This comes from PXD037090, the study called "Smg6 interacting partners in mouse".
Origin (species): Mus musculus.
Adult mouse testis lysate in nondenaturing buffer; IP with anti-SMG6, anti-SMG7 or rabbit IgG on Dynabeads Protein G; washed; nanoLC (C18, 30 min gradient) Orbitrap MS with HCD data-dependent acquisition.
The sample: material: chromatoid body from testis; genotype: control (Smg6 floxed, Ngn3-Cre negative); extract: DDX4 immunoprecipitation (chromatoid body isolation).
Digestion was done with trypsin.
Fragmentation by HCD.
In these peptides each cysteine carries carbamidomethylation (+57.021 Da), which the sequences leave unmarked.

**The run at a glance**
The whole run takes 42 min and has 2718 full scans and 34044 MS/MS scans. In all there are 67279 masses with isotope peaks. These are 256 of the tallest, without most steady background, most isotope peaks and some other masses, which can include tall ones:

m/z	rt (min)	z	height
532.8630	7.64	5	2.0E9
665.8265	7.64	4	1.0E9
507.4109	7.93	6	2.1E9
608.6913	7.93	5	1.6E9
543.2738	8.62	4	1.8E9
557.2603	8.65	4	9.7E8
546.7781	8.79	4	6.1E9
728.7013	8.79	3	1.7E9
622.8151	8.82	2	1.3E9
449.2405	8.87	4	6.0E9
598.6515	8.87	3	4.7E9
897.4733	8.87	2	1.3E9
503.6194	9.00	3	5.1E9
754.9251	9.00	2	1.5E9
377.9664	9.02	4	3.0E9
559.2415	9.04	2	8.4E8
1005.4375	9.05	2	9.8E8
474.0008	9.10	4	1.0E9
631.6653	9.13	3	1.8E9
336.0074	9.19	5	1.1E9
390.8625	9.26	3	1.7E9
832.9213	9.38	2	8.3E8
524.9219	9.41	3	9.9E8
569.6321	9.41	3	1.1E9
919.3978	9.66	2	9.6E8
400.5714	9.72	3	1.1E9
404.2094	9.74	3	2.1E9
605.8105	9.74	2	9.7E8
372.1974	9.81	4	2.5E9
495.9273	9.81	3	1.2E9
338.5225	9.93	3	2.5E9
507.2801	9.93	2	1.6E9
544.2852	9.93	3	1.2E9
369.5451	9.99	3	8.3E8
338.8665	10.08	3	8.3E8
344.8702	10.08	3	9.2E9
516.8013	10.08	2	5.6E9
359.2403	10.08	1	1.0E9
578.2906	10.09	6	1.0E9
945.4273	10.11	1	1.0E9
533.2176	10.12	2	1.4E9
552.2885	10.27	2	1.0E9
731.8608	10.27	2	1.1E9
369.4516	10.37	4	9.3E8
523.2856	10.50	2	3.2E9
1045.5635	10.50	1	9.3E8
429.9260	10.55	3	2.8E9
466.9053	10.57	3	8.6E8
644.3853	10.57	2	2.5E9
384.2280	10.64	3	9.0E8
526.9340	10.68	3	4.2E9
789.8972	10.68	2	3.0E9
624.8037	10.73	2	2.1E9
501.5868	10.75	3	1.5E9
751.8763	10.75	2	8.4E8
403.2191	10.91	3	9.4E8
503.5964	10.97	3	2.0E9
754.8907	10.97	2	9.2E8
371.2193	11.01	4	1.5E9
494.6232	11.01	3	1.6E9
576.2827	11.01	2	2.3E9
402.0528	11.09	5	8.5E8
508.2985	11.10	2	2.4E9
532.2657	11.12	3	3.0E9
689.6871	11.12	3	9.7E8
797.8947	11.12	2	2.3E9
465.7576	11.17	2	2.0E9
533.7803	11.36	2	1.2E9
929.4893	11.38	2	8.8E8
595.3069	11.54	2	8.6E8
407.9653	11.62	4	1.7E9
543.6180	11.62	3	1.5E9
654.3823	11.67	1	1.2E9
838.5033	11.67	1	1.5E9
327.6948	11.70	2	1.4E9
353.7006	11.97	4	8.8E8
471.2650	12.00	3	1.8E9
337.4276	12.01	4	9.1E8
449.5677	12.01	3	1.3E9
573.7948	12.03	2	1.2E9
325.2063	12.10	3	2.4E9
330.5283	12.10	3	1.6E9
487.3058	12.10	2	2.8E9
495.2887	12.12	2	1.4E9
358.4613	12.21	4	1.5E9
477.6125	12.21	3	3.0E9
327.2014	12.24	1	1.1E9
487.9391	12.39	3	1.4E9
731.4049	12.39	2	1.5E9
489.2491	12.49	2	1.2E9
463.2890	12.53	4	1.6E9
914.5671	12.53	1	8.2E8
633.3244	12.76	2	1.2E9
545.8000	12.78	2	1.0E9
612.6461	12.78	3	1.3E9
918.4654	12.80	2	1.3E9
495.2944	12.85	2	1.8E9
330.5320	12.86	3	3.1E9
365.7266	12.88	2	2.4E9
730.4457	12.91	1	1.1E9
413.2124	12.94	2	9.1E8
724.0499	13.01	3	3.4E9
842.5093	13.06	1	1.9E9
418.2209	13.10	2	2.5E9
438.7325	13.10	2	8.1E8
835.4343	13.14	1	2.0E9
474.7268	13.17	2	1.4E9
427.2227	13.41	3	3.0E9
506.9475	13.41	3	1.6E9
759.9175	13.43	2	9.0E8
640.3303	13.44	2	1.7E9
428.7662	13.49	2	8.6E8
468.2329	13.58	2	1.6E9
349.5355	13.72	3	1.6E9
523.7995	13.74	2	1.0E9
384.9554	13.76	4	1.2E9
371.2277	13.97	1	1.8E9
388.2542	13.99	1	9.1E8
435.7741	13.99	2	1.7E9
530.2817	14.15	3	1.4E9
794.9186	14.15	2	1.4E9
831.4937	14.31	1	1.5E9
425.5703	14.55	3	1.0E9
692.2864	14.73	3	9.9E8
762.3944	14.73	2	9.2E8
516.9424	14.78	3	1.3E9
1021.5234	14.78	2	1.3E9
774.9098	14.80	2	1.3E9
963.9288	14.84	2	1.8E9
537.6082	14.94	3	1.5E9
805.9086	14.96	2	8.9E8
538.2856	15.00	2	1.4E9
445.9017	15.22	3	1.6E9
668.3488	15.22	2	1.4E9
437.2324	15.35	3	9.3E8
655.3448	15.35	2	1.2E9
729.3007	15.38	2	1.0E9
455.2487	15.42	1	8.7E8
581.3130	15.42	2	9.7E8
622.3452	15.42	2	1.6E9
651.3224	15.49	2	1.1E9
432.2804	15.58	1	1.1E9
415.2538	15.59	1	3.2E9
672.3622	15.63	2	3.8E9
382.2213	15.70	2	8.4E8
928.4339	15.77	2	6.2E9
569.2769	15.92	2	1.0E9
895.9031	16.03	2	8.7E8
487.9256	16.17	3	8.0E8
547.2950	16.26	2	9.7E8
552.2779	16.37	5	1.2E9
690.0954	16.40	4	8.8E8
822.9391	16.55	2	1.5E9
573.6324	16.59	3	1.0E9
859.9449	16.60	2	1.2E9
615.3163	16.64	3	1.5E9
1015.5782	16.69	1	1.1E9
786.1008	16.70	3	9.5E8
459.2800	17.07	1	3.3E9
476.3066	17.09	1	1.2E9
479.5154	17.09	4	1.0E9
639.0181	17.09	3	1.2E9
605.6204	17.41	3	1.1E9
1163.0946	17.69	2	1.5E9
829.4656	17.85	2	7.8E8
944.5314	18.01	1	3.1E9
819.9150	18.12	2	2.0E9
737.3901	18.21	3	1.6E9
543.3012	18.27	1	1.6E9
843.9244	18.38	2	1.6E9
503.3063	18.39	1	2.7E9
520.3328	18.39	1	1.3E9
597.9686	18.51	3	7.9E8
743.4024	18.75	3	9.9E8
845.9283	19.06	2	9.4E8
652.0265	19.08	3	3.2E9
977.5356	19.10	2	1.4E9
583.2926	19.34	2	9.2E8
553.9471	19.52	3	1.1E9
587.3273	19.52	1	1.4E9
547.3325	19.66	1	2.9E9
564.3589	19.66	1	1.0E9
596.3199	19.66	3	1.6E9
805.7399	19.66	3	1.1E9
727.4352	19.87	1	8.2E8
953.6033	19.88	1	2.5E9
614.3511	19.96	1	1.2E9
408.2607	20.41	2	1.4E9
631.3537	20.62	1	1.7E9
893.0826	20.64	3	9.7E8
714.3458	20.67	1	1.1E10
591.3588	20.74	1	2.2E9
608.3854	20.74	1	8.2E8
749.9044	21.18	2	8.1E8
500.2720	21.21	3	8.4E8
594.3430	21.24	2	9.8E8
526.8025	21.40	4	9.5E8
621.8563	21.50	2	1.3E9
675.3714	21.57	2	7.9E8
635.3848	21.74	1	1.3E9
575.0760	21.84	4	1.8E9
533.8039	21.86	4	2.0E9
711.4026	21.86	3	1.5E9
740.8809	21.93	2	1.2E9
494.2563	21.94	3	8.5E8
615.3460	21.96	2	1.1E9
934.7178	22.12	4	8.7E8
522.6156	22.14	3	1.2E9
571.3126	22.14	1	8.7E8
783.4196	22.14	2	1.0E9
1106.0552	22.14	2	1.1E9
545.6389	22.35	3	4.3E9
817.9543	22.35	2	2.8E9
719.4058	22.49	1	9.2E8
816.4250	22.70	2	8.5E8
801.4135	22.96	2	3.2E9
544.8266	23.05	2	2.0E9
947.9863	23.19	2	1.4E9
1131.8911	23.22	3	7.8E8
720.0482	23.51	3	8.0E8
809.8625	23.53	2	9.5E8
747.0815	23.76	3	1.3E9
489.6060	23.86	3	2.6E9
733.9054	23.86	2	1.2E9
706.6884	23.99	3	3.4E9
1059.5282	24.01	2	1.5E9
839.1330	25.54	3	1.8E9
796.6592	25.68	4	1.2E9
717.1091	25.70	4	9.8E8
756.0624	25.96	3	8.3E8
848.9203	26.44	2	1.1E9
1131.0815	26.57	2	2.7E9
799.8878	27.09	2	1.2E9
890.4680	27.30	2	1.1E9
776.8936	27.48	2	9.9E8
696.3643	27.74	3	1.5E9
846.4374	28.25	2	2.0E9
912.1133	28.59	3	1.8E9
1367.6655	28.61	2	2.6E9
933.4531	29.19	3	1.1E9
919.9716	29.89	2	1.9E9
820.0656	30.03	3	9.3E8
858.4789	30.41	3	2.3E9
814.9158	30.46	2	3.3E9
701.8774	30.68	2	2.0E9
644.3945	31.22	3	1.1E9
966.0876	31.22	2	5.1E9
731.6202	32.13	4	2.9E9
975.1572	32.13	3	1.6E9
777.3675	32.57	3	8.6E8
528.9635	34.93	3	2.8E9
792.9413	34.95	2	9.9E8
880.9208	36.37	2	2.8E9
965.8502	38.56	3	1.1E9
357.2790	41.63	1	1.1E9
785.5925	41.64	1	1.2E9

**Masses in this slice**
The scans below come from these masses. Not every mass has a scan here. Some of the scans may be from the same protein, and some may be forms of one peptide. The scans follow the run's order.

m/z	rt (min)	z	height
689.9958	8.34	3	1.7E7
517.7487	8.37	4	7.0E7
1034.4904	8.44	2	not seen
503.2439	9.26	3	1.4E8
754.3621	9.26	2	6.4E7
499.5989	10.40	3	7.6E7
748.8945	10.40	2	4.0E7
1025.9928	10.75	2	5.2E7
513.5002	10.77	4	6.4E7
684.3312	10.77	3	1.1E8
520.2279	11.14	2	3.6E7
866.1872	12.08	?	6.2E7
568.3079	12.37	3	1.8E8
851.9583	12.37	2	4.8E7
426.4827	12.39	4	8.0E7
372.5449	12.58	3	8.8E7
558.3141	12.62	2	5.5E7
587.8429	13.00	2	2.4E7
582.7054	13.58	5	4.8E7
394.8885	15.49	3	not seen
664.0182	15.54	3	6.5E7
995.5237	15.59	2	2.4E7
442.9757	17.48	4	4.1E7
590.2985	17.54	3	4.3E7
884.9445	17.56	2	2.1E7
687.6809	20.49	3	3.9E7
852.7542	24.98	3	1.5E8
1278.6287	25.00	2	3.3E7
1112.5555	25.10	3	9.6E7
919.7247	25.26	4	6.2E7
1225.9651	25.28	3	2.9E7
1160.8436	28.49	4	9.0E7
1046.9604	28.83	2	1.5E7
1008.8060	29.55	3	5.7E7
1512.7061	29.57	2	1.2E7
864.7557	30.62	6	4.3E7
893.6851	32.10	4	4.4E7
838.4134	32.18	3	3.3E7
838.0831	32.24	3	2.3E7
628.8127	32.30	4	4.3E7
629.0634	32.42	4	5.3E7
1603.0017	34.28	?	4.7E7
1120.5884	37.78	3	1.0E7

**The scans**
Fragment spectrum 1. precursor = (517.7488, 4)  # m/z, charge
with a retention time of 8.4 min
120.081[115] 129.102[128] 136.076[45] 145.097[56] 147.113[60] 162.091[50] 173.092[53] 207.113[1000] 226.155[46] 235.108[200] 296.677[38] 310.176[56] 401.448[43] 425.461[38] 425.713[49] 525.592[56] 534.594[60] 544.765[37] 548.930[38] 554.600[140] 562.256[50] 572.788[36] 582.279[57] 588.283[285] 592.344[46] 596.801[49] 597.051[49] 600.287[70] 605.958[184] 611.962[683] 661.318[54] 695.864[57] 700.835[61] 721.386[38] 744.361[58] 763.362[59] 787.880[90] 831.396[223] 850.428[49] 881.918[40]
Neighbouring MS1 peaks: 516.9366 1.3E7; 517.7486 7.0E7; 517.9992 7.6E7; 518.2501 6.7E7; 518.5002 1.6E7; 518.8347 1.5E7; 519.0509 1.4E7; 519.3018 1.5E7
Fragment annotation:
120.081	immonium F
129.102	y1-18
136.076	immonium Y
145.097	internal AT-28
147.113	y1
173.092	internal AT
207.113	a2
226.155	internal PK
235.108	b2
296.677	y5(2+)
310.176	y2
425.713	y7(2+)
525.592	y13(3+)
554.600	y14(3+)
588.283	y15(3+)
592.344	y5
611.962	y16(3+)
721.386	y6
744.361	y12(2+)
787.880	y13(2+)
831.396	y14(2+)
850.428	y7
881.918	y15(2+)
First choice: SFATSSHRNTEEEGPKYK (almost certain)

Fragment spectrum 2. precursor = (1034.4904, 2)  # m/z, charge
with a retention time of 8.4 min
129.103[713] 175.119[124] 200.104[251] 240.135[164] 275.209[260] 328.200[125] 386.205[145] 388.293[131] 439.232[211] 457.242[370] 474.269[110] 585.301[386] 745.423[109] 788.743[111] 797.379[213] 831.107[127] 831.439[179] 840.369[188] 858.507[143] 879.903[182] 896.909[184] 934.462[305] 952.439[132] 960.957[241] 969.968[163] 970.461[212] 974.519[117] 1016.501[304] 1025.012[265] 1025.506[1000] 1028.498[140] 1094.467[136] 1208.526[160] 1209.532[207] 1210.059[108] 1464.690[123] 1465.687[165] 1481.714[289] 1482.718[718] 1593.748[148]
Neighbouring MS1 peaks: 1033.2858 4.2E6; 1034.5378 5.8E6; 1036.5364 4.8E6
Fragment annotation:
129.103	y1-18
879.903	b16(2+)
952.439	b17-18(2+)
970.461	b9-18
First choice: SFATSSHRNTEEEGPKYK (about even)

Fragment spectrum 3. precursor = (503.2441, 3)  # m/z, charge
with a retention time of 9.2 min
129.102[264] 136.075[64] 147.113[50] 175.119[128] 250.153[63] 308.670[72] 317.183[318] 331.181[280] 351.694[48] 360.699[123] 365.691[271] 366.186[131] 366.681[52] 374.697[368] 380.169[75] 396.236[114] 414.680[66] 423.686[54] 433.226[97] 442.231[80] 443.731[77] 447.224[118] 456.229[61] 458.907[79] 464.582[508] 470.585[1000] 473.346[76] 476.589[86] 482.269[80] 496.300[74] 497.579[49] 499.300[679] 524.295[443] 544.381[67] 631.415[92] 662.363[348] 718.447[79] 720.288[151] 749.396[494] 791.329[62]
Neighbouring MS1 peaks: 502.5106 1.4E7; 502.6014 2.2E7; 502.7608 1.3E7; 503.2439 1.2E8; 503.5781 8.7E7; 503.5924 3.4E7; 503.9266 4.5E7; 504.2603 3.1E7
Fragment annotation:
136.075	immonium Y
175.119	y1
250.153	y4(2+)
331.181	b6-98(2+)
374.697	b7-98(2+)
380.169	b6(2+)
396.236	b4-98
414.680	b7-18(2+)
423.686	b7(2+)
443.731	y7(2+)
456.229	b8-98(2+)
470.585	parent-98(3+)
482.269	y4-17
499.300	y4
524.295	b5-98
662.363	y5
749.396	y6
First choice: RVAS(ph)QHSYPLNR (highly likely)

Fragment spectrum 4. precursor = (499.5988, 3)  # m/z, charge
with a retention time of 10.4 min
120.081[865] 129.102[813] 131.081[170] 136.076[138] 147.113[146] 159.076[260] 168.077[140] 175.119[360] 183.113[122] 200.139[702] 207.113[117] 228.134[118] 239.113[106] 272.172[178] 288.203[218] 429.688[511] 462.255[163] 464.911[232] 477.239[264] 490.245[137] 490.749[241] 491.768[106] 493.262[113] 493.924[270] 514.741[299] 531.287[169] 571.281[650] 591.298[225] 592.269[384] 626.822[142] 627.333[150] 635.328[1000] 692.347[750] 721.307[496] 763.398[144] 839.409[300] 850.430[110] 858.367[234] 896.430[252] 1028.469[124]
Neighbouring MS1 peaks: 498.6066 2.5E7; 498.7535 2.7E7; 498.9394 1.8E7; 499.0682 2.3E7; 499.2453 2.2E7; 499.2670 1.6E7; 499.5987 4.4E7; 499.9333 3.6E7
Fragment annotation:
175.119	y1
200.139	a2
228.134	b2
429.688	y7(2+)
477.239	y4
493.924	parent-17(3+)
514.741	y9(2+)
571.281	y10(2+)
592.269	y5
626.822	y11-17(2+)
635.328	y11(2+)
721.307	y6
858.367	y7
1028.469	y9
First choice: NLKLGIHEDSTNR (almost certain)
Probably mixed in: TGFTESVEK, 2+, precursor 499.25. Ions: y1 147.113, b2 159.076, y4 462.255, y5 591.298, y6 692.347, y7 839.409, y8 896.430

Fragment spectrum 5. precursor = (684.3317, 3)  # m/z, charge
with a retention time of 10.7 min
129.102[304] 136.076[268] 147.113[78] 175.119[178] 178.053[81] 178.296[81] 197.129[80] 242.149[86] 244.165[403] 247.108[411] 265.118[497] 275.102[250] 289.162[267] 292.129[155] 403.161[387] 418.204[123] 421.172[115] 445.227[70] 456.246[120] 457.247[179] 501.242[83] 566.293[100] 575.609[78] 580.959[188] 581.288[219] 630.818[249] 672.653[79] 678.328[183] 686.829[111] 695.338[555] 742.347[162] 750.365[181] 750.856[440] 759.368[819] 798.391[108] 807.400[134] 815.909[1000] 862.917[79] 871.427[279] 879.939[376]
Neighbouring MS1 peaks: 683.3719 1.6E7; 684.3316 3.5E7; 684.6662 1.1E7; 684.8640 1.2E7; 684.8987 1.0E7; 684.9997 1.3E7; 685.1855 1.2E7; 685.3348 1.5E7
Fragment annotation:
136.076	immonium Y
175.119	y1
242.149	internal QL
265.118	a2
275.102	b2-18
289.162	y2
292.129	internal YQ
403.161	b3-18
418.204	y3
421.172	b3
445.227	y7(2+)
566.293	y9(2+)
630.818	y10(2+)
678.328	parent-18(3+)
686.829	y11-17(2+)
695.338	y11(2+)
750.365	y12-18(2+)
750.856	y12-17(2+)
759.368	y12(2+)
807.400	y13-17(2+)
815.909	y13(2+)
879.939	y14(2+)
First choice: EYQLQEENKSLRDENR (almost certain)

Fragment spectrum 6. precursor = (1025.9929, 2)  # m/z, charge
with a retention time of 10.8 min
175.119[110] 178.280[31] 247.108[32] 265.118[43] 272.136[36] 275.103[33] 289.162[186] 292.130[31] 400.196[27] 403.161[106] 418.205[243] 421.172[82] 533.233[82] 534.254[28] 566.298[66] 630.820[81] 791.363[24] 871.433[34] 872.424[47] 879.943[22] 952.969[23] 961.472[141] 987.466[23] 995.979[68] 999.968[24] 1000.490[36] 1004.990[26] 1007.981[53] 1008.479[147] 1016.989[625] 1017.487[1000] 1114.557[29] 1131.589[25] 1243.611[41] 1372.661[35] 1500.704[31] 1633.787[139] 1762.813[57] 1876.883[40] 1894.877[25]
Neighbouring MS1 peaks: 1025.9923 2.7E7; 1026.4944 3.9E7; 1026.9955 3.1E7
The same neutral mass as scan 5, at another charge and at about the same time. The peaks in common include that scan's b3, y1, y2, y3, y9(2+), y10(2+) and y14(2+).
Fragment annotation:
175.119	y1
265.118	a2
272.136	y2-17
275.103	b2-18
289.162	y2
292.130	internal YQ
400.196	y3-18
403.161	b3-18
418.205	y3
421.172	b3
533.233	y4
534.254	b4
566.298	y9(2+)
630.820	y10(2+)
791.363	b6
871.433	y7-18
872.424	y7-17
879.943	y14(2+)
952.969	y15-17(2+)
961.472	y15(2+)
1016.989	parent-18(2+)
1017.487	parent-17(2+)
1114.557	y9-17
1131.589	y9
1243.611	y10-17
1500.704	y12-17
1633.787	b13
1762.813	b14
1876.883	b15
First choice: EYQLQEENKSLRDENR (almost certain)

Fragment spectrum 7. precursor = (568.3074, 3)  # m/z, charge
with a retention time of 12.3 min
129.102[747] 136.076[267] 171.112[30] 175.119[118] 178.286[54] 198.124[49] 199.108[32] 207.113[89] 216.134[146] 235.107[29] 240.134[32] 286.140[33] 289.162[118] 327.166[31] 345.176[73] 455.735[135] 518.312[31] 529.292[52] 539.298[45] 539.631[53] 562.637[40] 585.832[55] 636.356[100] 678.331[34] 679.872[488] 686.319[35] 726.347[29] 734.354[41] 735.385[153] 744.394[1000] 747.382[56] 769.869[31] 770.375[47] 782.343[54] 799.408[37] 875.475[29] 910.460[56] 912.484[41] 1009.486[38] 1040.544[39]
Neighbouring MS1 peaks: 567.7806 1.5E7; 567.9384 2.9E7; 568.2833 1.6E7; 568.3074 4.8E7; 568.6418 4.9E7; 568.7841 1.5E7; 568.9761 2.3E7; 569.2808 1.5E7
Fragment annotation:
175.119	y1
198.124	b2-18
199.108	b2-17
216.134	b2
289.162	y2
327.166	b3-18
345.176	b3
529.292	y8(2+)
539.298	y13(3+)
539.631	y13(3+)+i
562.637	parent-17(3+)
585.832	y9(2+)
636.356	y10(2+)
679.872	y11(2+)
686.319	y5-17
735.385	y12-18(2+)
744.394	y12(2+)
799.408	y6-17
912.484	y7-17
1040.544	y8-17
First choice: SKESTLQLIREENR (almost certain)

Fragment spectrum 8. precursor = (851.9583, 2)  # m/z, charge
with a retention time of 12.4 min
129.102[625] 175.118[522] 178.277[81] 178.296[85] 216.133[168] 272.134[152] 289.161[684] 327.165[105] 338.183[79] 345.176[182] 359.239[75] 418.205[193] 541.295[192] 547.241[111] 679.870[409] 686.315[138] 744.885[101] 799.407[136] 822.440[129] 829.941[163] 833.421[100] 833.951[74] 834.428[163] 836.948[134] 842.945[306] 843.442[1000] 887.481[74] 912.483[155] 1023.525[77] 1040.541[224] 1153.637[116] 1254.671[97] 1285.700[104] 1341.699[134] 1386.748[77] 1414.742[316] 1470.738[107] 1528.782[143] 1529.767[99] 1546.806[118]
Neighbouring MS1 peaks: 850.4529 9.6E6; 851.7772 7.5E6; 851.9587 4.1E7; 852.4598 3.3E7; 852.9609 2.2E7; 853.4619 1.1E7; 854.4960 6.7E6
Same neutral mass as scan 7, in a different charge state and at about the same time. Recurring here: scan 7's b2, b3, y1, y2 and y11(2+).
Fragment annotation:
175.118	y1
216.133	b2
272.134	y2-17
289.161	y2
327.165	b3-18
345.176	b3
418.205	y3
547.241	y4
679.870	y11(2+)
686.315	y5-17
799.407	y6-17
842.945	parent-18(2+)
843.442	parent-17(2+)
887.481	b8
912.483	y7-17
1040.541	y8-17
1153.637	y9-17
1254.671	y10-17
1285.700	b11
1341.699	y11-17
1386.748	a12
1414.742	b12
1470.738	y12-17
1528.782	b13
First choice: SKESTLQLIREENR (almost certain)

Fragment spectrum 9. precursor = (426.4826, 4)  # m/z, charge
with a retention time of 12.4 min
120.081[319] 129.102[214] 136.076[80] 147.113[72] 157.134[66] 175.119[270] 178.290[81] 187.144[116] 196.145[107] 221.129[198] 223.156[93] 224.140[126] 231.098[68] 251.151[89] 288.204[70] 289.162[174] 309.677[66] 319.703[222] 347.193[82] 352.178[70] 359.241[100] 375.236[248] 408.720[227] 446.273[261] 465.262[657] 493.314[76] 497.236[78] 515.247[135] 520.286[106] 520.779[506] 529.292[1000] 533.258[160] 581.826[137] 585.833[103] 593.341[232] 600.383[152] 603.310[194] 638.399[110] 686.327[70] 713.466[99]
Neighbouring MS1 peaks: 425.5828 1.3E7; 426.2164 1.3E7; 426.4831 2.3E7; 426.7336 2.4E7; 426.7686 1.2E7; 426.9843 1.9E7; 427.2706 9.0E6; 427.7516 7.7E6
Same neutral mass as scan 7, at another charge and at about the same time. Shared peaks include that scan's y1, y2, y8(2+) and y9(2+).
Fragment annotation:
175.119	y1
289.162	y2
352.178	y5(2+)
408.720	y6(2+)
465.262	y7(2+)
515.247	b5-18
520.286	y8-18(2+)
520.779	y8-17(2+)
529.292	y8(2+)
533.258	b5
585.833	y9(2+)
686.327	y5-17
First choice: SKESTLQLIREENR (almost certain)

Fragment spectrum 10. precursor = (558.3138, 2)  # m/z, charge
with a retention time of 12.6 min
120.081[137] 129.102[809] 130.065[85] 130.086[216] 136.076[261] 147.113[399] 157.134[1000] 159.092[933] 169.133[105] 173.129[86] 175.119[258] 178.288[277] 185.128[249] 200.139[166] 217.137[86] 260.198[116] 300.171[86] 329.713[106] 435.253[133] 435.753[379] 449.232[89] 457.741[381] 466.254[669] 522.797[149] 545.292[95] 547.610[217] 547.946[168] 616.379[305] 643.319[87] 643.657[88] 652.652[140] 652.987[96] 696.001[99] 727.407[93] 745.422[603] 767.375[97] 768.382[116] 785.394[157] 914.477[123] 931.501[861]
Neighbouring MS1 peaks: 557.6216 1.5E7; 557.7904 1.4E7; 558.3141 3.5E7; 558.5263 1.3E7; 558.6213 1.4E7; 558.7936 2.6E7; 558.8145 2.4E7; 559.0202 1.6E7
Fragment annotation:
129.102	y1-18
130.086	y1-17
147.113	y1
157.134	a2
159.092	immonium W
185.128	b2
260.198	y2
300.171	internal LW
457.741	y7-17(2+)
466.254	y7(2+)
522.797	y8(2+)
616.379	y5
727.407	y6-18
745.422	y6
914.477	y7-17
931.501	y7
First choice: ALWENNKLK (almost certain)

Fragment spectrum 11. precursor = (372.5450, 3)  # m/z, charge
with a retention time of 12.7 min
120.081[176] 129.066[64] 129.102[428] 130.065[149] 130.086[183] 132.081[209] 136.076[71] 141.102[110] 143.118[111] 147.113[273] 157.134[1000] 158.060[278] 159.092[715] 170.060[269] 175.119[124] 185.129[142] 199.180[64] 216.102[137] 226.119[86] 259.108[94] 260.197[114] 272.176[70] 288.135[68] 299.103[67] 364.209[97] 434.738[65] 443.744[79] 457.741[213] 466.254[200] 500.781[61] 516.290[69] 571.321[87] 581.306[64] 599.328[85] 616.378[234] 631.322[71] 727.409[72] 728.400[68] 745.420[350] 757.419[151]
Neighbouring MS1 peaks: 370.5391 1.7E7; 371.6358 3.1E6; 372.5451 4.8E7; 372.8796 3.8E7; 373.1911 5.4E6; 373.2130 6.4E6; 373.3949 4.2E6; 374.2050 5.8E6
The same neutral mass as scan 10, at another charge and at about the same time. The peaks in common include that scan's b2, y1, y2, y5, y6 and y7(2+).
Fragment annotation:
129.102	y1-18
130.086	y1-17
147.113	y1
157.134	a2
159.092	immonium W
185.129	b2
260.197	y2
364.209	y6-18(2+)
457.741	y7-17(2+)
466.254	y7(2+)
616.378	y5
727.409	y6-18
728.400	y6-17
745.420	y6
First choice: ALWENNKLK (almost certain)

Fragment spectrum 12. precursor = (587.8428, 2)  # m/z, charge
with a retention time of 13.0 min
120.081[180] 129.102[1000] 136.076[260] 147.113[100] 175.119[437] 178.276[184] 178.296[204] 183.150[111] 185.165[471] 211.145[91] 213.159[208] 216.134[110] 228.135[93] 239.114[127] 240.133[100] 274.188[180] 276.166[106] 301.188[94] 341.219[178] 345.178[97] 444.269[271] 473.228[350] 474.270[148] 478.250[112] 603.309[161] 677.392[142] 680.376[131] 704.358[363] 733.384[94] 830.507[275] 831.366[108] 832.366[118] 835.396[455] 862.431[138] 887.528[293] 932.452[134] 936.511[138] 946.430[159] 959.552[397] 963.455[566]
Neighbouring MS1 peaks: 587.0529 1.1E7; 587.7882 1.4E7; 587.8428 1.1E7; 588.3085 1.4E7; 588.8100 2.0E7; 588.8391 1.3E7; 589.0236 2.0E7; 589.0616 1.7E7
Relative to scan 7, this peptide measures about 528.23 Da lighter. Shared peaks include that scan's b2, b3 and y1.
Fragment annotation:
175.119	y1
216.134	b2
345.178	b3
830.507	y7
959.552	y8
First choice: SKESTLQLIR (about even)
Probably mixed in: IVQMTEAEVR, 2+, precursor 588.31. Ions: b2 213.159, y2 274.188, b3 341.219, y4 474.270, y5 603.309, y6 704.358, y7 835.396, y8 963.455

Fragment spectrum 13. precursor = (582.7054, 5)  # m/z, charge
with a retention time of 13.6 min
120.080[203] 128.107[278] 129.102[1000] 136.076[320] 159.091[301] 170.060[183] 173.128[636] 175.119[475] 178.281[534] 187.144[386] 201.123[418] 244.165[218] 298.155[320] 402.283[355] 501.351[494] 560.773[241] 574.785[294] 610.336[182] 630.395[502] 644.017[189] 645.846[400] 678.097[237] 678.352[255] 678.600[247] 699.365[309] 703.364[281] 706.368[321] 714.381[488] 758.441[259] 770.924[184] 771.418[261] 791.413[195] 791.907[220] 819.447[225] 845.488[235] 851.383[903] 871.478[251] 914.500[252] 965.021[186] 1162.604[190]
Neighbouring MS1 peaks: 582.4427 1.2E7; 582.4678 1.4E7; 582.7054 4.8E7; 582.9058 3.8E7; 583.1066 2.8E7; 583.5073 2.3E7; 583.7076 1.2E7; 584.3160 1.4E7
Fragment annotation:
173.128	a2
175.119	y1
201.123	b2
402.283	y3
501.351	y4
630.395	y5
645.846	y11(2+)
714.381	y12(2+)
770.924	y13(2+)
845.488	y7
914.500	y16(2+)
965.021	y17(2+)
1162.604	y10
First choice: VTLGHEESQTSSLLHKDTTSQEVVKR (almost certain)

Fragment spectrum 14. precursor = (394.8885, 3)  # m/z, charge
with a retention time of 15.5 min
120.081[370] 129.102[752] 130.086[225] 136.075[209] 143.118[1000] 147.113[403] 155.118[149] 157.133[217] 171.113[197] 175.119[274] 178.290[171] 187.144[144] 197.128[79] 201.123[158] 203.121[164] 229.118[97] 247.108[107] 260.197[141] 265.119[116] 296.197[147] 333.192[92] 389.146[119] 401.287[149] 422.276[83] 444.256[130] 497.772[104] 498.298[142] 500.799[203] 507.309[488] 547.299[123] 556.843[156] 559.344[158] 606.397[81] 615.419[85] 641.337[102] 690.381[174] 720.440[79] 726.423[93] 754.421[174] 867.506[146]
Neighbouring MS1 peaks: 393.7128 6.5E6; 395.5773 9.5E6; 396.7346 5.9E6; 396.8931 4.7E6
Fragment annotation:
120.081	immonium F
129.102	y1-18
130.086	y1-17
136.075	immonium Y
143.118	a2
147.113	y1
171.113	b2
422.276	y3
497.772	y8-18(2+)
606.397	y5
720.440	y6
First choice: AVEYNALFKK (almost certain)

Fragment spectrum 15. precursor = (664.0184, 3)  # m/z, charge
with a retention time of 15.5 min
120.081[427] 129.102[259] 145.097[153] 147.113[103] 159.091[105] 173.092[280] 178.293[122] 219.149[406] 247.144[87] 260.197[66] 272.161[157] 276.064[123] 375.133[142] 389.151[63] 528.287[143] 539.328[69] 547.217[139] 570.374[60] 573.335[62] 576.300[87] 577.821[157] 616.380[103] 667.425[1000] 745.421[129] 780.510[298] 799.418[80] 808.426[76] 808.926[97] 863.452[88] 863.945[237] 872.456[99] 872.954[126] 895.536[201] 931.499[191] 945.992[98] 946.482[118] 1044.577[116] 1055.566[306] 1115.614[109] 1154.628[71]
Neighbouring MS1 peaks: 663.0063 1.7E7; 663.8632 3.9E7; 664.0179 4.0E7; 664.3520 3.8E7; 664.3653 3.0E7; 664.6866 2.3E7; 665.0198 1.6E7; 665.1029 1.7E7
Against scan 11, the neutral mass is about 874.42 Da heavier. The peaks in common include scan 11's y1, y2, y5 and y6.
Fragment annotation:
120.081	immonium F
129.102	y1-18
147.113	y1
159.091	immonium W
219.149	a2
247.144	b2
260.197	y2
616.380	y5
745.421	y6
799.418	y13-18(2+)
808.426	y13(2+)
808.926	y13(2+)+i
863.452	y14-18(2+)
863.945	y14-17(2+)
872.456	y14(2+)
872.954	y14(2+)+i
931.499	y7
945.992	y15(2+)
1044.577	y8
1115.614	y9
First choice: VFQEENKALWENNKLK (almost certain)

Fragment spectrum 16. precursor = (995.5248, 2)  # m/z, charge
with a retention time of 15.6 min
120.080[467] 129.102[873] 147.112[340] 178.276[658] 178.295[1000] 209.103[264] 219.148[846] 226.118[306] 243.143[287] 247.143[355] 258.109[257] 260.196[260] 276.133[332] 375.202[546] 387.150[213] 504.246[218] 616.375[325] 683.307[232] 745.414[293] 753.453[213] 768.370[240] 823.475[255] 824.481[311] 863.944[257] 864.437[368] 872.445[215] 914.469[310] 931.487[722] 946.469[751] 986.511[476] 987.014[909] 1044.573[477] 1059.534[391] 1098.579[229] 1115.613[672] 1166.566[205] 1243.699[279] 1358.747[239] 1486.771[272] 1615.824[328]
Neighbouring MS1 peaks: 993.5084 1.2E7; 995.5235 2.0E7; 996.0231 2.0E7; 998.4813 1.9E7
Same neutral mass as scan 15, at another charge and at about the same time. Recurring here: that scan's y1, y2, y5, y6, y7, y8, y9 and y14(2+).
Fragment annotation:
120.080	immonium F
129.102	y1-18
147.112	y1
219.148	a2
243.143	internal NK
247.143	b2
258.109	internal QE
260.196	y2
276.133	internal FQ
375.202	b3
387.150	internal QEE
504.246	b4
616.375	y5
745.414	y6
863.944	y14-17(2+)
872.445	y14(2+)
914.469	y7-17
931.487	y7
946.469	b8
986.511	parent-18(2+)
987.014	parent-17(2+)
1044.573	y8
1059.534	b9
1098.579	y9-17
1115.613	y9
1243.699	y10
1486.771	y12
1615.824	y13
First choice: VFQEENKALWENNKLK (almost certain)

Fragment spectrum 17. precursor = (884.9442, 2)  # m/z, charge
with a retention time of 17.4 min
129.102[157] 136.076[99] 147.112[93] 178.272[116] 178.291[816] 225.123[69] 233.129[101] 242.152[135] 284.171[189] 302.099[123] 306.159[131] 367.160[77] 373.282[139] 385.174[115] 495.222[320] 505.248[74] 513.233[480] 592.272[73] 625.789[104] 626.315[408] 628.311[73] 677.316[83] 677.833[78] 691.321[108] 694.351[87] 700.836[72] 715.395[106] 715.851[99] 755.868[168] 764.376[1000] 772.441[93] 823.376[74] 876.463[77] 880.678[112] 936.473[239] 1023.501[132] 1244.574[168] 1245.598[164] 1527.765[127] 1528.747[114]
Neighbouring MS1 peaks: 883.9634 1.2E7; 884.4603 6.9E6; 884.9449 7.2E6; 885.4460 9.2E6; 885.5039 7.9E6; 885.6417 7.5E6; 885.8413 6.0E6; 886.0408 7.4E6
Fragment annotation:
129.102	y1-18
136.076	immonium Y
147.112	y1
225.123	b2-17
242.152	b2
284.171	y2
495.222	internal PYFS
505.248	internal PPYF
715.851	y12(2+)
755.868	y13-17(2+)
764.376	y13(2+)
936.473	y8
1023.501	y9
1527.765	y13
First choice: LQPPYFSPPSSFHHK (highly likely)

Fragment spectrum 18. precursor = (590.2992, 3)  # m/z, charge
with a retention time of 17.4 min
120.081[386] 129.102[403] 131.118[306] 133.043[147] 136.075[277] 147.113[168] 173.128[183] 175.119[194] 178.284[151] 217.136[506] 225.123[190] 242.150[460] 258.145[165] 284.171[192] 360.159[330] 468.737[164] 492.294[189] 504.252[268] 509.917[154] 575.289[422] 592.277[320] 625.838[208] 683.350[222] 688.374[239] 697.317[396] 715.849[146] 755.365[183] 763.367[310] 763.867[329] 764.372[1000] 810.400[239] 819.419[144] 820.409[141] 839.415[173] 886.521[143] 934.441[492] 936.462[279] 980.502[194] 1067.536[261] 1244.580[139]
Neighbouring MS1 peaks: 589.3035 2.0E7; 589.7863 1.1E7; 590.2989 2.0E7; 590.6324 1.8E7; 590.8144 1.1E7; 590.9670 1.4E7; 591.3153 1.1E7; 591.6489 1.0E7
The same neutral mass as scan 17, in a different charge state and at about the same time. The peaks in common include scan 17's b2, y1, y2, y8, y12(2+) and y13(2+).
Fragment annotation:
120.081	immonium F
129.102	y1-18
136.075	immonium Y
147.113	y1
225.123	b2-17
242.150	b2
284.171	y2
468.737	y8(2+)
509.917	y13(3+)
592.277	internal PPYFS
715.849	y12(2+)
755.365	y13-18(2+)
764.372	y13(2+)
839.415	y7
936.462	y8
First choice: LQPPYFSPPSSFHHK (highly likely)
Probably mixed in: ISGLIYEETR, 2+, precursor 590.81. Ions: y1 175.119, b3 258.145, y5 697.317, y6 810.400, y8 980.502, y9 1067.536

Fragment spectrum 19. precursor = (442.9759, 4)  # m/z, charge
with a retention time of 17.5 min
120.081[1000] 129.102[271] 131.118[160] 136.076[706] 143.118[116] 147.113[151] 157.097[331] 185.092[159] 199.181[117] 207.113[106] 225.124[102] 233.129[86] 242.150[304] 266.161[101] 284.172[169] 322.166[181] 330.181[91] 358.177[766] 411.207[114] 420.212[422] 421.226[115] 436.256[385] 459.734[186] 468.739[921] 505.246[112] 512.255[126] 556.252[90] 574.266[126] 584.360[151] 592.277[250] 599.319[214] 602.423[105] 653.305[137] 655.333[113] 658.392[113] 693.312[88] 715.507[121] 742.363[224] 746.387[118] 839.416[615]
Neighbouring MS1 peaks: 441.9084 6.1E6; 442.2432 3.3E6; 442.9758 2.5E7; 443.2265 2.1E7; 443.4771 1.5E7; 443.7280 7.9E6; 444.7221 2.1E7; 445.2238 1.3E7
Same neutral mass as scan 17, at another charge and at about the same time. The peaks in common include that scan's b2, y1 and y2.
Fragment annotation:
120.081	immonium F
129.102	y1-18
136.076	immonium Y
147.113	y1
157.097	internal SP-28
185.092	internal SP
225.124	b2-17
242.150	b2
266.161	y2-18
284.172	y2
358.177	internal PPY
411.207	y7-18(2+)
420.212	y7(2+)
436.256	b4
459.734	y8-18(2+)
468.739	y8(2+)
505.246	internal PPYF
512.255	y9(2+)
556.252	internal PSSFH
592.277	internal PPYFS
599.319	b5
653.305	internal PPSSFH
655.333	y5
693.312	internal PSSFHH
742.363	y6
746.387	b6
839.416	y7
First choice: LQPPYFSPPSSFHHK (almost certain)

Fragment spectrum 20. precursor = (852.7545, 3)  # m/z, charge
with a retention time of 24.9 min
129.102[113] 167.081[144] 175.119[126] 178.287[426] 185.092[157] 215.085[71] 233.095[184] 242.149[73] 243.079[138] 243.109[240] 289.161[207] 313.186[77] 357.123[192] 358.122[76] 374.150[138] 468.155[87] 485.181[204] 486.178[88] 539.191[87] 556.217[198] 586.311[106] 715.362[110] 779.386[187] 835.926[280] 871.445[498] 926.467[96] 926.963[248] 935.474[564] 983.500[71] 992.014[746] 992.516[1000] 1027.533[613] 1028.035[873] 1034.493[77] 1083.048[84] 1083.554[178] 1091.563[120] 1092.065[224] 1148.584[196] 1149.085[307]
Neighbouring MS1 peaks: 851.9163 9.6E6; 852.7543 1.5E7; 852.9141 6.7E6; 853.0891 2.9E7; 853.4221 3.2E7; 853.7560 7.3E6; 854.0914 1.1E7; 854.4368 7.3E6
Fragment annotation:
175.119	y1
233.095	a2
242.149	internal LQ
243.079	b2-18
243.109	internal NQ
289.161	y2
313.186	internal QAL
357.123	b3-18
374.150	internal MNQ
485.181	b4-18
556.217	b5-18
586.311	y9(2+)
779.386	y12(2+)
835.926	y13(2+)
871.445	y14(2+)
926.467	y15-18(2+)
926.963	y15-17(2+)
935.474	y15(2+)
983.500	y16-17(2+)
992.014	y16(2+)
992.516	y16(2+)+i
1027.533	y17(2+)
1028.035	y17(2+)+i
1083.048	y18-17(2+)
1083.554	y18-17(2+)+i
1091.563	y18(2+)
1092.065	y18(2+)+i
1148.584	y19(2+)
1149.085	y19(2+)+i
First choice: EMNQALQALQEENRLLQEENR (almost certain)

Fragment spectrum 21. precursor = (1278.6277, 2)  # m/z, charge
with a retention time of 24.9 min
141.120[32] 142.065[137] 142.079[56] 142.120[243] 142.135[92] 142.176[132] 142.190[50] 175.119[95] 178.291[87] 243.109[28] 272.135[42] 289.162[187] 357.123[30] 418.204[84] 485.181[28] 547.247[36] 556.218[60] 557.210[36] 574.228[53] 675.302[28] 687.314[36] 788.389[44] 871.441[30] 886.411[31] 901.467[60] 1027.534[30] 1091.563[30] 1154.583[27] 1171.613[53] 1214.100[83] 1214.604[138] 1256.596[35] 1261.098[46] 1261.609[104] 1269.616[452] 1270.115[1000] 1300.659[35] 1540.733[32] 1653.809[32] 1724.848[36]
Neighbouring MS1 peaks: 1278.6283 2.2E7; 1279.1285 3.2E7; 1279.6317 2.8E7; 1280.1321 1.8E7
Same neutral mass as scan 20, at another charge and at about the same time. Recurring here: that scan's y1, y2, y14(2+), y17(2+) and y18(2+).
Fragment annotation:
175.119	y1
243.109	internal NQ
272.135	y2-17
289.162	y2
357.123	b3-18
418.204	y3
485.181	b4-18
547.247	y4
556.218	b5-18
574.228	b5
675.302	y5
687.314	b6
788.389	y6
871.441	y14(2+)
886.411	b8
901.467	y7
1027.534	y17(2+)
1091.563	y18(2+)
1154.583	y9-17
1171.613	y9
1214.100	y20(2+)
1214.604	y20(2+)+i
1256.596	b11
1269.616	parent-18(2+)
1270.115	parent-17(2+)
1300.659	y10
1540.733	y12-17
1653.809	y13-17
1724.848	y14-17
First choice: EMNQALQALQEENRLLQEENR (almost certain)

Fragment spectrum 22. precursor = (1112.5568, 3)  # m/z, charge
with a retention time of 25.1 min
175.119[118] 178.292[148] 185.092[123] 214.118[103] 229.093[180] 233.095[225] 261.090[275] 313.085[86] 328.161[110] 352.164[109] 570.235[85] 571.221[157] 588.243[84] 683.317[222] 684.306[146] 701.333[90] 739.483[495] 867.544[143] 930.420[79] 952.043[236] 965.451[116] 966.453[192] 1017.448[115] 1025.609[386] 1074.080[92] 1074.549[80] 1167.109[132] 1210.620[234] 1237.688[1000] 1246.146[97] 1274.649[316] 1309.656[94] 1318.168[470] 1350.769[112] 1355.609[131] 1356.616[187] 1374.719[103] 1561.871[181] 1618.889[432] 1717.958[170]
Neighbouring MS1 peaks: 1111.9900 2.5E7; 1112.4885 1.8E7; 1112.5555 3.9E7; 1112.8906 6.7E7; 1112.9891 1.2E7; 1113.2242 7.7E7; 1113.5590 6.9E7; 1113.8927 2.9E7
Fragment annotation:
175.119	y1
214.118	internal VN
229.093	internal NN
233.095	a2
261.090	b2
328.161	internal VNN
570.235	b5-18
571.221	b5-17
588.243	b5
683.317	b6-18
684.306	b6-17
701.333	b6
739.483	y6
867.544	y7
952.043	y18(2+)
1025.609	y9
1074.080	y20(2+)
1167.109	y22(2+)
1210.620	y23(2+)
1237.688	y11
1246.146	y24(2+)
1274.649	y25(2+)
1309.656	y26-17(2+)
1318.168	y26(2+)
1350.769	y12
1374.719	y27(2+)
1561.871	y14
1618.889	y15
1717.958	y16
First choice: EMVNNLSGASGEEDGKVGPNLPDSAQPLQLLR (almost certain)

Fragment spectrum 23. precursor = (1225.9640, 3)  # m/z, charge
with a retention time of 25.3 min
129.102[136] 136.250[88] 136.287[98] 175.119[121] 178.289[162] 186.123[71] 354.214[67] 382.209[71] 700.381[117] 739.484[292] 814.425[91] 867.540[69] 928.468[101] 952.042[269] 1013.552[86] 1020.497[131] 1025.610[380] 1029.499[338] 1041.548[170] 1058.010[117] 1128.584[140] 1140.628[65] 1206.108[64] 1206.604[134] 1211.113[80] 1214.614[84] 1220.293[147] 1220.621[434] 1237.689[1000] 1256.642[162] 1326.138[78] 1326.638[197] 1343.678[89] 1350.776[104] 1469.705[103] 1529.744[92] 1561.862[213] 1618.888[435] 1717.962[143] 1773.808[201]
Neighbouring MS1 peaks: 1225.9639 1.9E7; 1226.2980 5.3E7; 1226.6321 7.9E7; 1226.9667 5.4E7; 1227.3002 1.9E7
Against scan 22, the neutral mass is about 340.22 Da heavier. Recurring here: that scan's y7, y9, y11, y12, y14, y15, y16 and y18(2+). Shifted by that mass: that scan's b5 to 928.468 (b8 here), b6 to 1041.548 (b9 here).
Fragment annotation:
175.119	y1
186.123	internal GK
382.209	internal GPNL
700.381	b6
739.484	y6
814.425	b7
867.540	y7
928.468	b8
952.042	y18(2+)
1013.552	a9
1020.497	b20-18(2+)
1025.610	y9
1029.499	b20(2+)
1041.548	b9
1058.010	b21(2+)
1128.584	b10
1140.628	y10
1220.293	parent-17(3+)
1220.621	parent-17(3+)+i
1237.689	y11
1256.642	b12
1326.138	b26(2+)
1326.638	b13-17
1343.678	b13
1350.776	y12
1529.744	b15
1561.862	y14
1618.888	y15
1717.962	y16
1773.808	b17
First choice: ALREMVNNLSGASGEEDGKVGPNLPDSAQPLQLLR (almost certain)

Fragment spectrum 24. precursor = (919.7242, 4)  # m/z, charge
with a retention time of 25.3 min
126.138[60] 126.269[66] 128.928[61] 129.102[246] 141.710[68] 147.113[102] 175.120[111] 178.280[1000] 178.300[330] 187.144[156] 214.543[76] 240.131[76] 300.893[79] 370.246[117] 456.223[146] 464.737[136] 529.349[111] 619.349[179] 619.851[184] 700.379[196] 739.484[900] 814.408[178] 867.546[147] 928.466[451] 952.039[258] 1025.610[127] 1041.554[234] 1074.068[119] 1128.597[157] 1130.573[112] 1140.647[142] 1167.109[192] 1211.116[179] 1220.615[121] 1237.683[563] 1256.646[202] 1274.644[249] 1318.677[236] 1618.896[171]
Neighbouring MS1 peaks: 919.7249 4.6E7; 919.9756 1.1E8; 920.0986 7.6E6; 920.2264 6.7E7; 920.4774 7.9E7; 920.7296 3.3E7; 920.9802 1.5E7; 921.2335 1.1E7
Same neutral mass as scan 23, at another charge and at about the same time. Shared peaks include scan 23's y1, y6, y7, y9, y10, y11, y15 and y18(2+).
Fragment annotation:
175.120	y1
370.246	y6(2+)
456.223	b8-17(2+)
464.737	b8(2+)
529.349	y4
619.349	y11(2+)
619.851	y11(2+)+i
700.379	b6
739.484	y6
814.408	b7
867.546	y7
928.466	b8
952.039	y18(2+)
1025.610	y9
1041.554	b9
1074.068	y20(2+)
1128.597	b10
1140.647	y10
1167.109	y22(2+)
1211.116	b24-18(2+)
1237.683	y11
1256.646	b12
1274.644	y25(2+)
1618.896	y15
First choice: ALREMVNNLSGASGEEDGKVGPNLPDSAQPLQLLR (almost certain)

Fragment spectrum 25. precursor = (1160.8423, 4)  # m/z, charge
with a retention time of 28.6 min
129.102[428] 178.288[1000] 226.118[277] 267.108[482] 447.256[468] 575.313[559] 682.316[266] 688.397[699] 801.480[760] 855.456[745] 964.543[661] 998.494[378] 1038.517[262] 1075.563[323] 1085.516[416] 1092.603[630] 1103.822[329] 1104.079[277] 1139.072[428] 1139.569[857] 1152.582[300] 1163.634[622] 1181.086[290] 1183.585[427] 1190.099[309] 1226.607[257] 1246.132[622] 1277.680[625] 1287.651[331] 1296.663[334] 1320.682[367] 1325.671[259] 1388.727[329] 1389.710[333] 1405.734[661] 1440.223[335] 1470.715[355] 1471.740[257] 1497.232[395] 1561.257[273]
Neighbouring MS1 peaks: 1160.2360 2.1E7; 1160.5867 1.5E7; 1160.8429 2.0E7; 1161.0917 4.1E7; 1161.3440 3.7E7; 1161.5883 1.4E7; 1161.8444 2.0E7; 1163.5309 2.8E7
Fragment annotation: -
First choice: not identified

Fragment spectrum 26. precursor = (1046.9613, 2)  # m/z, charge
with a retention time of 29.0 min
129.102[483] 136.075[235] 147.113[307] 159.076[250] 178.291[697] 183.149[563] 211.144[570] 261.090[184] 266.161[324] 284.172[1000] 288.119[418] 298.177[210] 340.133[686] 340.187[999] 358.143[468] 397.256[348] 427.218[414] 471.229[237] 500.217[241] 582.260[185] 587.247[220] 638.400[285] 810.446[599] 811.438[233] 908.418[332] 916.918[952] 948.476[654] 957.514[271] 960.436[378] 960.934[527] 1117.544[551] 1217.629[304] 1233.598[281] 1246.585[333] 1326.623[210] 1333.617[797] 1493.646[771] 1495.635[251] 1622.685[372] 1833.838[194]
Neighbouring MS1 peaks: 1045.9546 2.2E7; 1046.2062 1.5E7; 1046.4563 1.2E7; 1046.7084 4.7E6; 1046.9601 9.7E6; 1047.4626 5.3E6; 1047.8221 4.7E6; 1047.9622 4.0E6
Fragment annotation:
129.102	y1-18
147.113	y1
183.149	internal PL-28
211.144	internal PL
261.090	b2
266.161	y2-18
284.172	y2
298.177	internal SPL
340.133	b3-18
340.187	internal PLE
358.143	b3
397.256	y3
427.218	internal SPLE
471.229	b4
500.217	internal PLEC
582.260	b5-18
587.247	internal PLECS
638.400	y5
810.446	y7
916.918	y15(2+)
957.514	y8
960.436	y16(2+)
960.934	y16(2+)+i
1117.544	y9
1246.585	y10
1333.617	y11
1493.646	y12
1622.685	y13
First choice: (ac)-MSPLECSECFGDQLLHK (almost certain)

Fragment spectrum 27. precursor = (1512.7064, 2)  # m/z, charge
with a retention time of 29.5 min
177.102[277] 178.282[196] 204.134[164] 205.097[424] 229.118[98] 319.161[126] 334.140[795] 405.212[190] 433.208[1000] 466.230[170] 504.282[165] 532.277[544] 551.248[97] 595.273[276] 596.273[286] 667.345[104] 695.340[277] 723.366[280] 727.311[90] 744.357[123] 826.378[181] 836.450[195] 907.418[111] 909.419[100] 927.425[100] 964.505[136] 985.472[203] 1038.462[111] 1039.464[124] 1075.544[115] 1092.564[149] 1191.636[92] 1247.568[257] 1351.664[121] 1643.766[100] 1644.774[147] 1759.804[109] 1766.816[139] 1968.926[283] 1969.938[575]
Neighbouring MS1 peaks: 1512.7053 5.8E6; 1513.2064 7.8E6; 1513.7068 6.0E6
Fragment annotation:
177.102	a2
204.134	y2
205.097	b2
229.118	internal EV
319.161	y3
334.140	b3
405.212	a4
433.208	b4
466.230	y4
504.282	a5
532.277	b5
595.273	y5
667.345	a6
695.340	b6
723.366	y6
826.378	b7
836.450	y7
909.419	b8-18
927.425	b8
964.505	y8
1038.462	b9-18
1039.464	b9-18+i
1075.544	y9-17
1092.564	y9
1191.636	y10
1351.664	y11
1643.766	y13
1644.774	y13+i
1968.926	y16
1969.938	y16+i
First choice: GFEVVYMTEPIDEYCVQQLKEFDGK (almost certain)

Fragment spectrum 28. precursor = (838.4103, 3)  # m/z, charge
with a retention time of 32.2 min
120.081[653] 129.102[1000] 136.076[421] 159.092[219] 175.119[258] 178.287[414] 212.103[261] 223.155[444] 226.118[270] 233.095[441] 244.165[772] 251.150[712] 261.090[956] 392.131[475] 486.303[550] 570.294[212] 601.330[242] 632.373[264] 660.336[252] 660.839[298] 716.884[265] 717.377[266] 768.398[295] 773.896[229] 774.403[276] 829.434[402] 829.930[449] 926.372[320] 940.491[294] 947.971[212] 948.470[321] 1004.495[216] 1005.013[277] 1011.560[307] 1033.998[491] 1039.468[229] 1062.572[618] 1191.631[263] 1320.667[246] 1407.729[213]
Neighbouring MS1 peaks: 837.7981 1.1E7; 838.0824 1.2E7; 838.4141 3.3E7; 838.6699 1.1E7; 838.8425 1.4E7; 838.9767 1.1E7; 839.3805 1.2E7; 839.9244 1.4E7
Fragment annotation: -
First choice: not identified

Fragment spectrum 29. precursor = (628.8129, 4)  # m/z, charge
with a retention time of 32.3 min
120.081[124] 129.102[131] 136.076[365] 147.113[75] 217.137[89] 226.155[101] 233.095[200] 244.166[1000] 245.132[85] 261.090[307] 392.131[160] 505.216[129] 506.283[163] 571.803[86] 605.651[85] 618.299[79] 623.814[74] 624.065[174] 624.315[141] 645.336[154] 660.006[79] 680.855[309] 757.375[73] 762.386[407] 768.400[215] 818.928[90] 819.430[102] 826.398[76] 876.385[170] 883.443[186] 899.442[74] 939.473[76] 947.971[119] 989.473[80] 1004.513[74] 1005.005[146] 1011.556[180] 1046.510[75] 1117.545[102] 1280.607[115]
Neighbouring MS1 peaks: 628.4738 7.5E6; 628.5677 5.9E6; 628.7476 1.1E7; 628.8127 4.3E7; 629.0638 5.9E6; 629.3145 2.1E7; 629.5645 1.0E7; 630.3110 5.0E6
Fragment annotation:
120.081	immonium F
129.102	y1-18
136.076	immonium Y
147.113	y1
217.137	internal ML-28
226.155	y2-18
233.095	a2
244.166	y2
245.132	internal ML
261.090	b2
392.131	b3
505.216	b4
506.283	y9(2+)
571.803	y10(2+)
618.299	b5
624.315	parent-18(4+)
645.336	y11(2+)
680.855	y12(2+)
762.386	y13(2+)
818.928	y14(2+)
819.430	y14(2+)+i
876.385	b7
883.443	y15(2+)
899.442	b15(2+)
947.971	y16(2+)
989.473	b8
1004.513	y17(2+)
1011.556	y9
First choice: MEMLIEELYAFMPAKNNKDPK (almost certain)

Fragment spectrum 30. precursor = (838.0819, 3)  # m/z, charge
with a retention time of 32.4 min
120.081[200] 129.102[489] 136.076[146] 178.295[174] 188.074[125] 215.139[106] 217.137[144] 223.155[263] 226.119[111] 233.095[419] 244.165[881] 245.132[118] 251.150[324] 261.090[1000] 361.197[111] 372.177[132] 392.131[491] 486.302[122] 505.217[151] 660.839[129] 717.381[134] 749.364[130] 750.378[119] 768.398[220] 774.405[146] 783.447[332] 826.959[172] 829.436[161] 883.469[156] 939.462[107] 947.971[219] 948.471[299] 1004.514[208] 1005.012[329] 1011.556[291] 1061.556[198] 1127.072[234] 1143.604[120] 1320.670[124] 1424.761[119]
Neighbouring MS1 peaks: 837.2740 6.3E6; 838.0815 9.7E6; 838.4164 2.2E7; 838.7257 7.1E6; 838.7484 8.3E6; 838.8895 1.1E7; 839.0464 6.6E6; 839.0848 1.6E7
The same neutral mass as scan 29, at another charge and at about the same time. Shared peaks include scan 29's b2, b3, b4, y2, y9, y16(2+) and y17(2+).
Fragment annotation:
120.081	immonium F
129.102	y1-18
136.076	immonium Y
217.137	internal ML-28
233.095	a2
244.165	y2
245.132	internal ML
261.090	b2
372.177	internal IEE
392.131	b3
505.217	b4
939.462	y16-17(2+)
947.971	y16(2+)
948.471	y16(2+)+i
1004.514	y17(2+)
1005.012	y17(2+)+i
1011.556	y9
First choice: MEMLIEELYAFMPAKNNKDPK (highly likely)

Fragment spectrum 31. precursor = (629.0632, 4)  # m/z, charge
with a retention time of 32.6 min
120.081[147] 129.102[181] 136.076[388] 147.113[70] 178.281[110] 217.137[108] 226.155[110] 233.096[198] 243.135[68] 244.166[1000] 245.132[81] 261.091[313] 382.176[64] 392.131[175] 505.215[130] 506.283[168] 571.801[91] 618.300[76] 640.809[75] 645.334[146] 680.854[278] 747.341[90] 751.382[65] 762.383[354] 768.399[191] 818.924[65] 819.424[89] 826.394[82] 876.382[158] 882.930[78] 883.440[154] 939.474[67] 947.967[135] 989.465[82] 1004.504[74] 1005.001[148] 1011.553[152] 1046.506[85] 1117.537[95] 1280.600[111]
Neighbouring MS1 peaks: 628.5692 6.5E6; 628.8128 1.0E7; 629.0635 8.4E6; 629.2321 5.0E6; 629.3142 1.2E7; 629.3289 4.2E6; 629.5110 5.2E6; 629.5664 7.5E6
Fragment annotation:
120.081	immonium F
129.102	y1-18
136.076	immonium Y
147.113	y1
217.137	internal ML-28
226.155	y2-18
233.096	a2
243.135	internal IE
244.166	y2
245.132	internal ML
261.091	b2
382.176	internal YAF
392.131	b3
505.215	b4
506.283	y9(2+)
571.801	y10(2+)
618.300	b5
645.334	y11(2+)
680.854	y12(2+)
747.341	b6
751.382	y19(3+)
762.383	y13(2+)
818.924	y14(2+)
819.424	y14(2+)+i
876.382	b7
883.440	y15(2+)
939.474	y16-17(2+)
947.967	y16(2+)
989.465	b8
1004.504	y17(2+)
1005.001	y17(2+)+i
1011.553	y9
First choice: MEMLIEELYAFMPAKNNKDPK isolated at M+1 (almost certain)

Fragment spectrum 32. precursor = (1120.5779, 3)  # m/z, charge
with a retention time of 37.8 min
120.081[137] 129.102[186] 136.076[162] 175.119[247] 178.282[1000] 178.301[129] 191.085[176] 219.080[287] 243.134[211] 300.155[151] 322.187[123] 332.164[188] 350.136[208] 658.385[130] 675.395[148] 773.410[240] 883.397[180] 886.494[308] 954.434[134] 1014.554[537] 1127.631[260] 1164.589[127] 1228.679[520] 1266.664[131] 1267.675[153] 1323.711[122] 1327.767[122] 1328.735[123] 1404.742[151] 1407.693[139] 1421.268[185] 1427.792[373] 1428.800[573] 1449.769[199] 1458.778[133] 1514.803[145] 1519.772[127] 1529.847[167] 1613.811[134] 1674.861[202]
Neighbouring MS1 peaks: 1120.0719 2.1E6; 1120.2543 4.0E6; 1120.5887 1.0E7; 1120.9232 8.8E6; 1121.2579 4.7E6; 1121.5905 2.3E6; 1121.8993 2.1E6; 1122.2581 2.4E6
Fragment annotation: -
First choice: no peptide assigned

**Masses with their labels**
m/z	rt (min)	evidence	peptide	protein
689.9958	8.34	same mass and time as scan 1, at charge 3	SFATSSHRNTEEEGPKYK	Bclaf1
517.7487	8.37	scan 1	SFATSSHRNTEEEGPKYK	Bclaf1
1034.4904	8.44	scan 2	SFATSSHRNTEEEGPKYK (uncertain)	Bclaf1, if the peptide is right
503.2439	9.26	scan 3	RVAS(ph)QHSYPLNR	Cby2
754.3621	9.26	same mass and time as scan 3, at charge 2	RVAS(ph)QHSYPLNR	Cby2
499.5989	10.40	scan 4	NLKLGIHEDSTNR	Hsp90ab1
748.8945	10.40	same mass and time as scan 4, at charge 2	NLKLGIHEDSTNR	Hsp90ab1
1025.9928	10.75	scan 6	EYQLQEENKSLRDENR	Cby2
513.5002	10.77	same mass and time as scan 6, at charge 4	EYQLQEENKSLRDENR	Cby2
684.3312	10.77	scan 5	EYQLQEENKSLRDENR	Cby2
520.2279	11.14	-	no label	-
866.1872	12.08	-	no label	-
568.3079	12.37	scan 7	SKESTLQLIREENR	Cby2
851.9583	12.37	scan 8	SKESTLQLIREENR	Cby2
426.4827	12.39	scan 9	SKESTLQLIREENR	Cby2
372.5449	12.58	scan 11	ALWENNKLK	Cby2
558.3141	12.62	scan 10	ALWENNKLK	Cby2
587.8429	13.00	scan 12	SKESTLQLIR (uncertain)	Cby2, if the peptide is right
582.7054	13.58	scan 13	VTLGHEESQTSSLLHKDTTSQEVVKR	Cby2
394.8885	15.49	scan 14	AVEYNALFKK	Ap1g1
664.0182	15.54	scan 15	VFQEENKALWENNKLK	Cby2
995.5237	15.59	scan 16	VFQEENKALWENNKLK	Cby2
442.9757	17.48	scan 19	LQPPYFSPPSSFHHK	Cby2
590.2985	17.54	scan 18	LQPPYFSPPSSFHHK	Cby2
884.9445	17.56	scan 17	LQPPYFSPPSSFHHK	Cby2
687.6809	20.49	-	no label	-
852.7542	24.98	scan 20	EMNQALQALQEENRLLQEENR	Cby2
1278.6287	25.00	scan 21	EMNQALQALQEENRLLQEENR	Cby2
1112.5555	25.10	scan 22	EMVNNLSGASGEEDGKVGPNLPDSAQPLQLLR	Cby2
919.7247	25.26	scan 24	ALREMVNNLSGASGEEDGKVGPNLPDSAQPLQLLR	Cby2
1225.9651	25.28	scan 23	ALREMVNNLSGASGEEDGKVGPNLPDSAQPLQLLR	Cby2
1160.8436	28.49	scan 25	no label	-
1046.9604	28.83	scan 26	(ac)-MSPLECSECFGDQLLHK	Cby2
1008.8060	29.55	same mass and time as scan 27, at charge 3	GFEVVYMTEPIDEYCVQQLKEFDGK	Hsp90ab1
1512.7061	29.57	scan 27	GFEVVYMTEPIDEYCVQQLKEFDGK	Hsp90ab1
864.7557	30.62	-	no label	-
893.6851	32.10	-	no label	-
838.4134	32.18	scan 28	no label	-
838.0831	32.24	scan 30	MEMLIEELYAFMPAKNNKDPK	Cby2
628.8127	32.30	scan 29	MEMLIEELYAFMPAKNNKDPK	Cby2
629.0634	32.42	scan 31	MEMLIEELYAFMPAKNNKDPK isolated at M+1	Cby2
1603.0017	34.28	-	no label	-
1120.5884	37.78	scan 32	no label	-

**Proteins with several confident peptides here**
- Scans 3, 5, 6, 7, 8, 9, 10, 11, 13, 15, 16, 17, 18, 19, 20, 21, 22, 23, 24, 26, 29, 30 and 31: 12 peptides of Protein chibby homolog 2 (Cby2, Q32MG2). These scans cover residues 1-17, 82-93, 141-155, 164-179, 204-229, 239-252, 323-378, 389-404 and 421-441 of its 446 residues. Scan 12 may belong here too.
- Scans 4 and 27: 2 peptides of Heat shock protein HSP 90-beta (Hsp90ab1, P11499). These scans cover residues 436-448 and 507-531 of its 724 residues.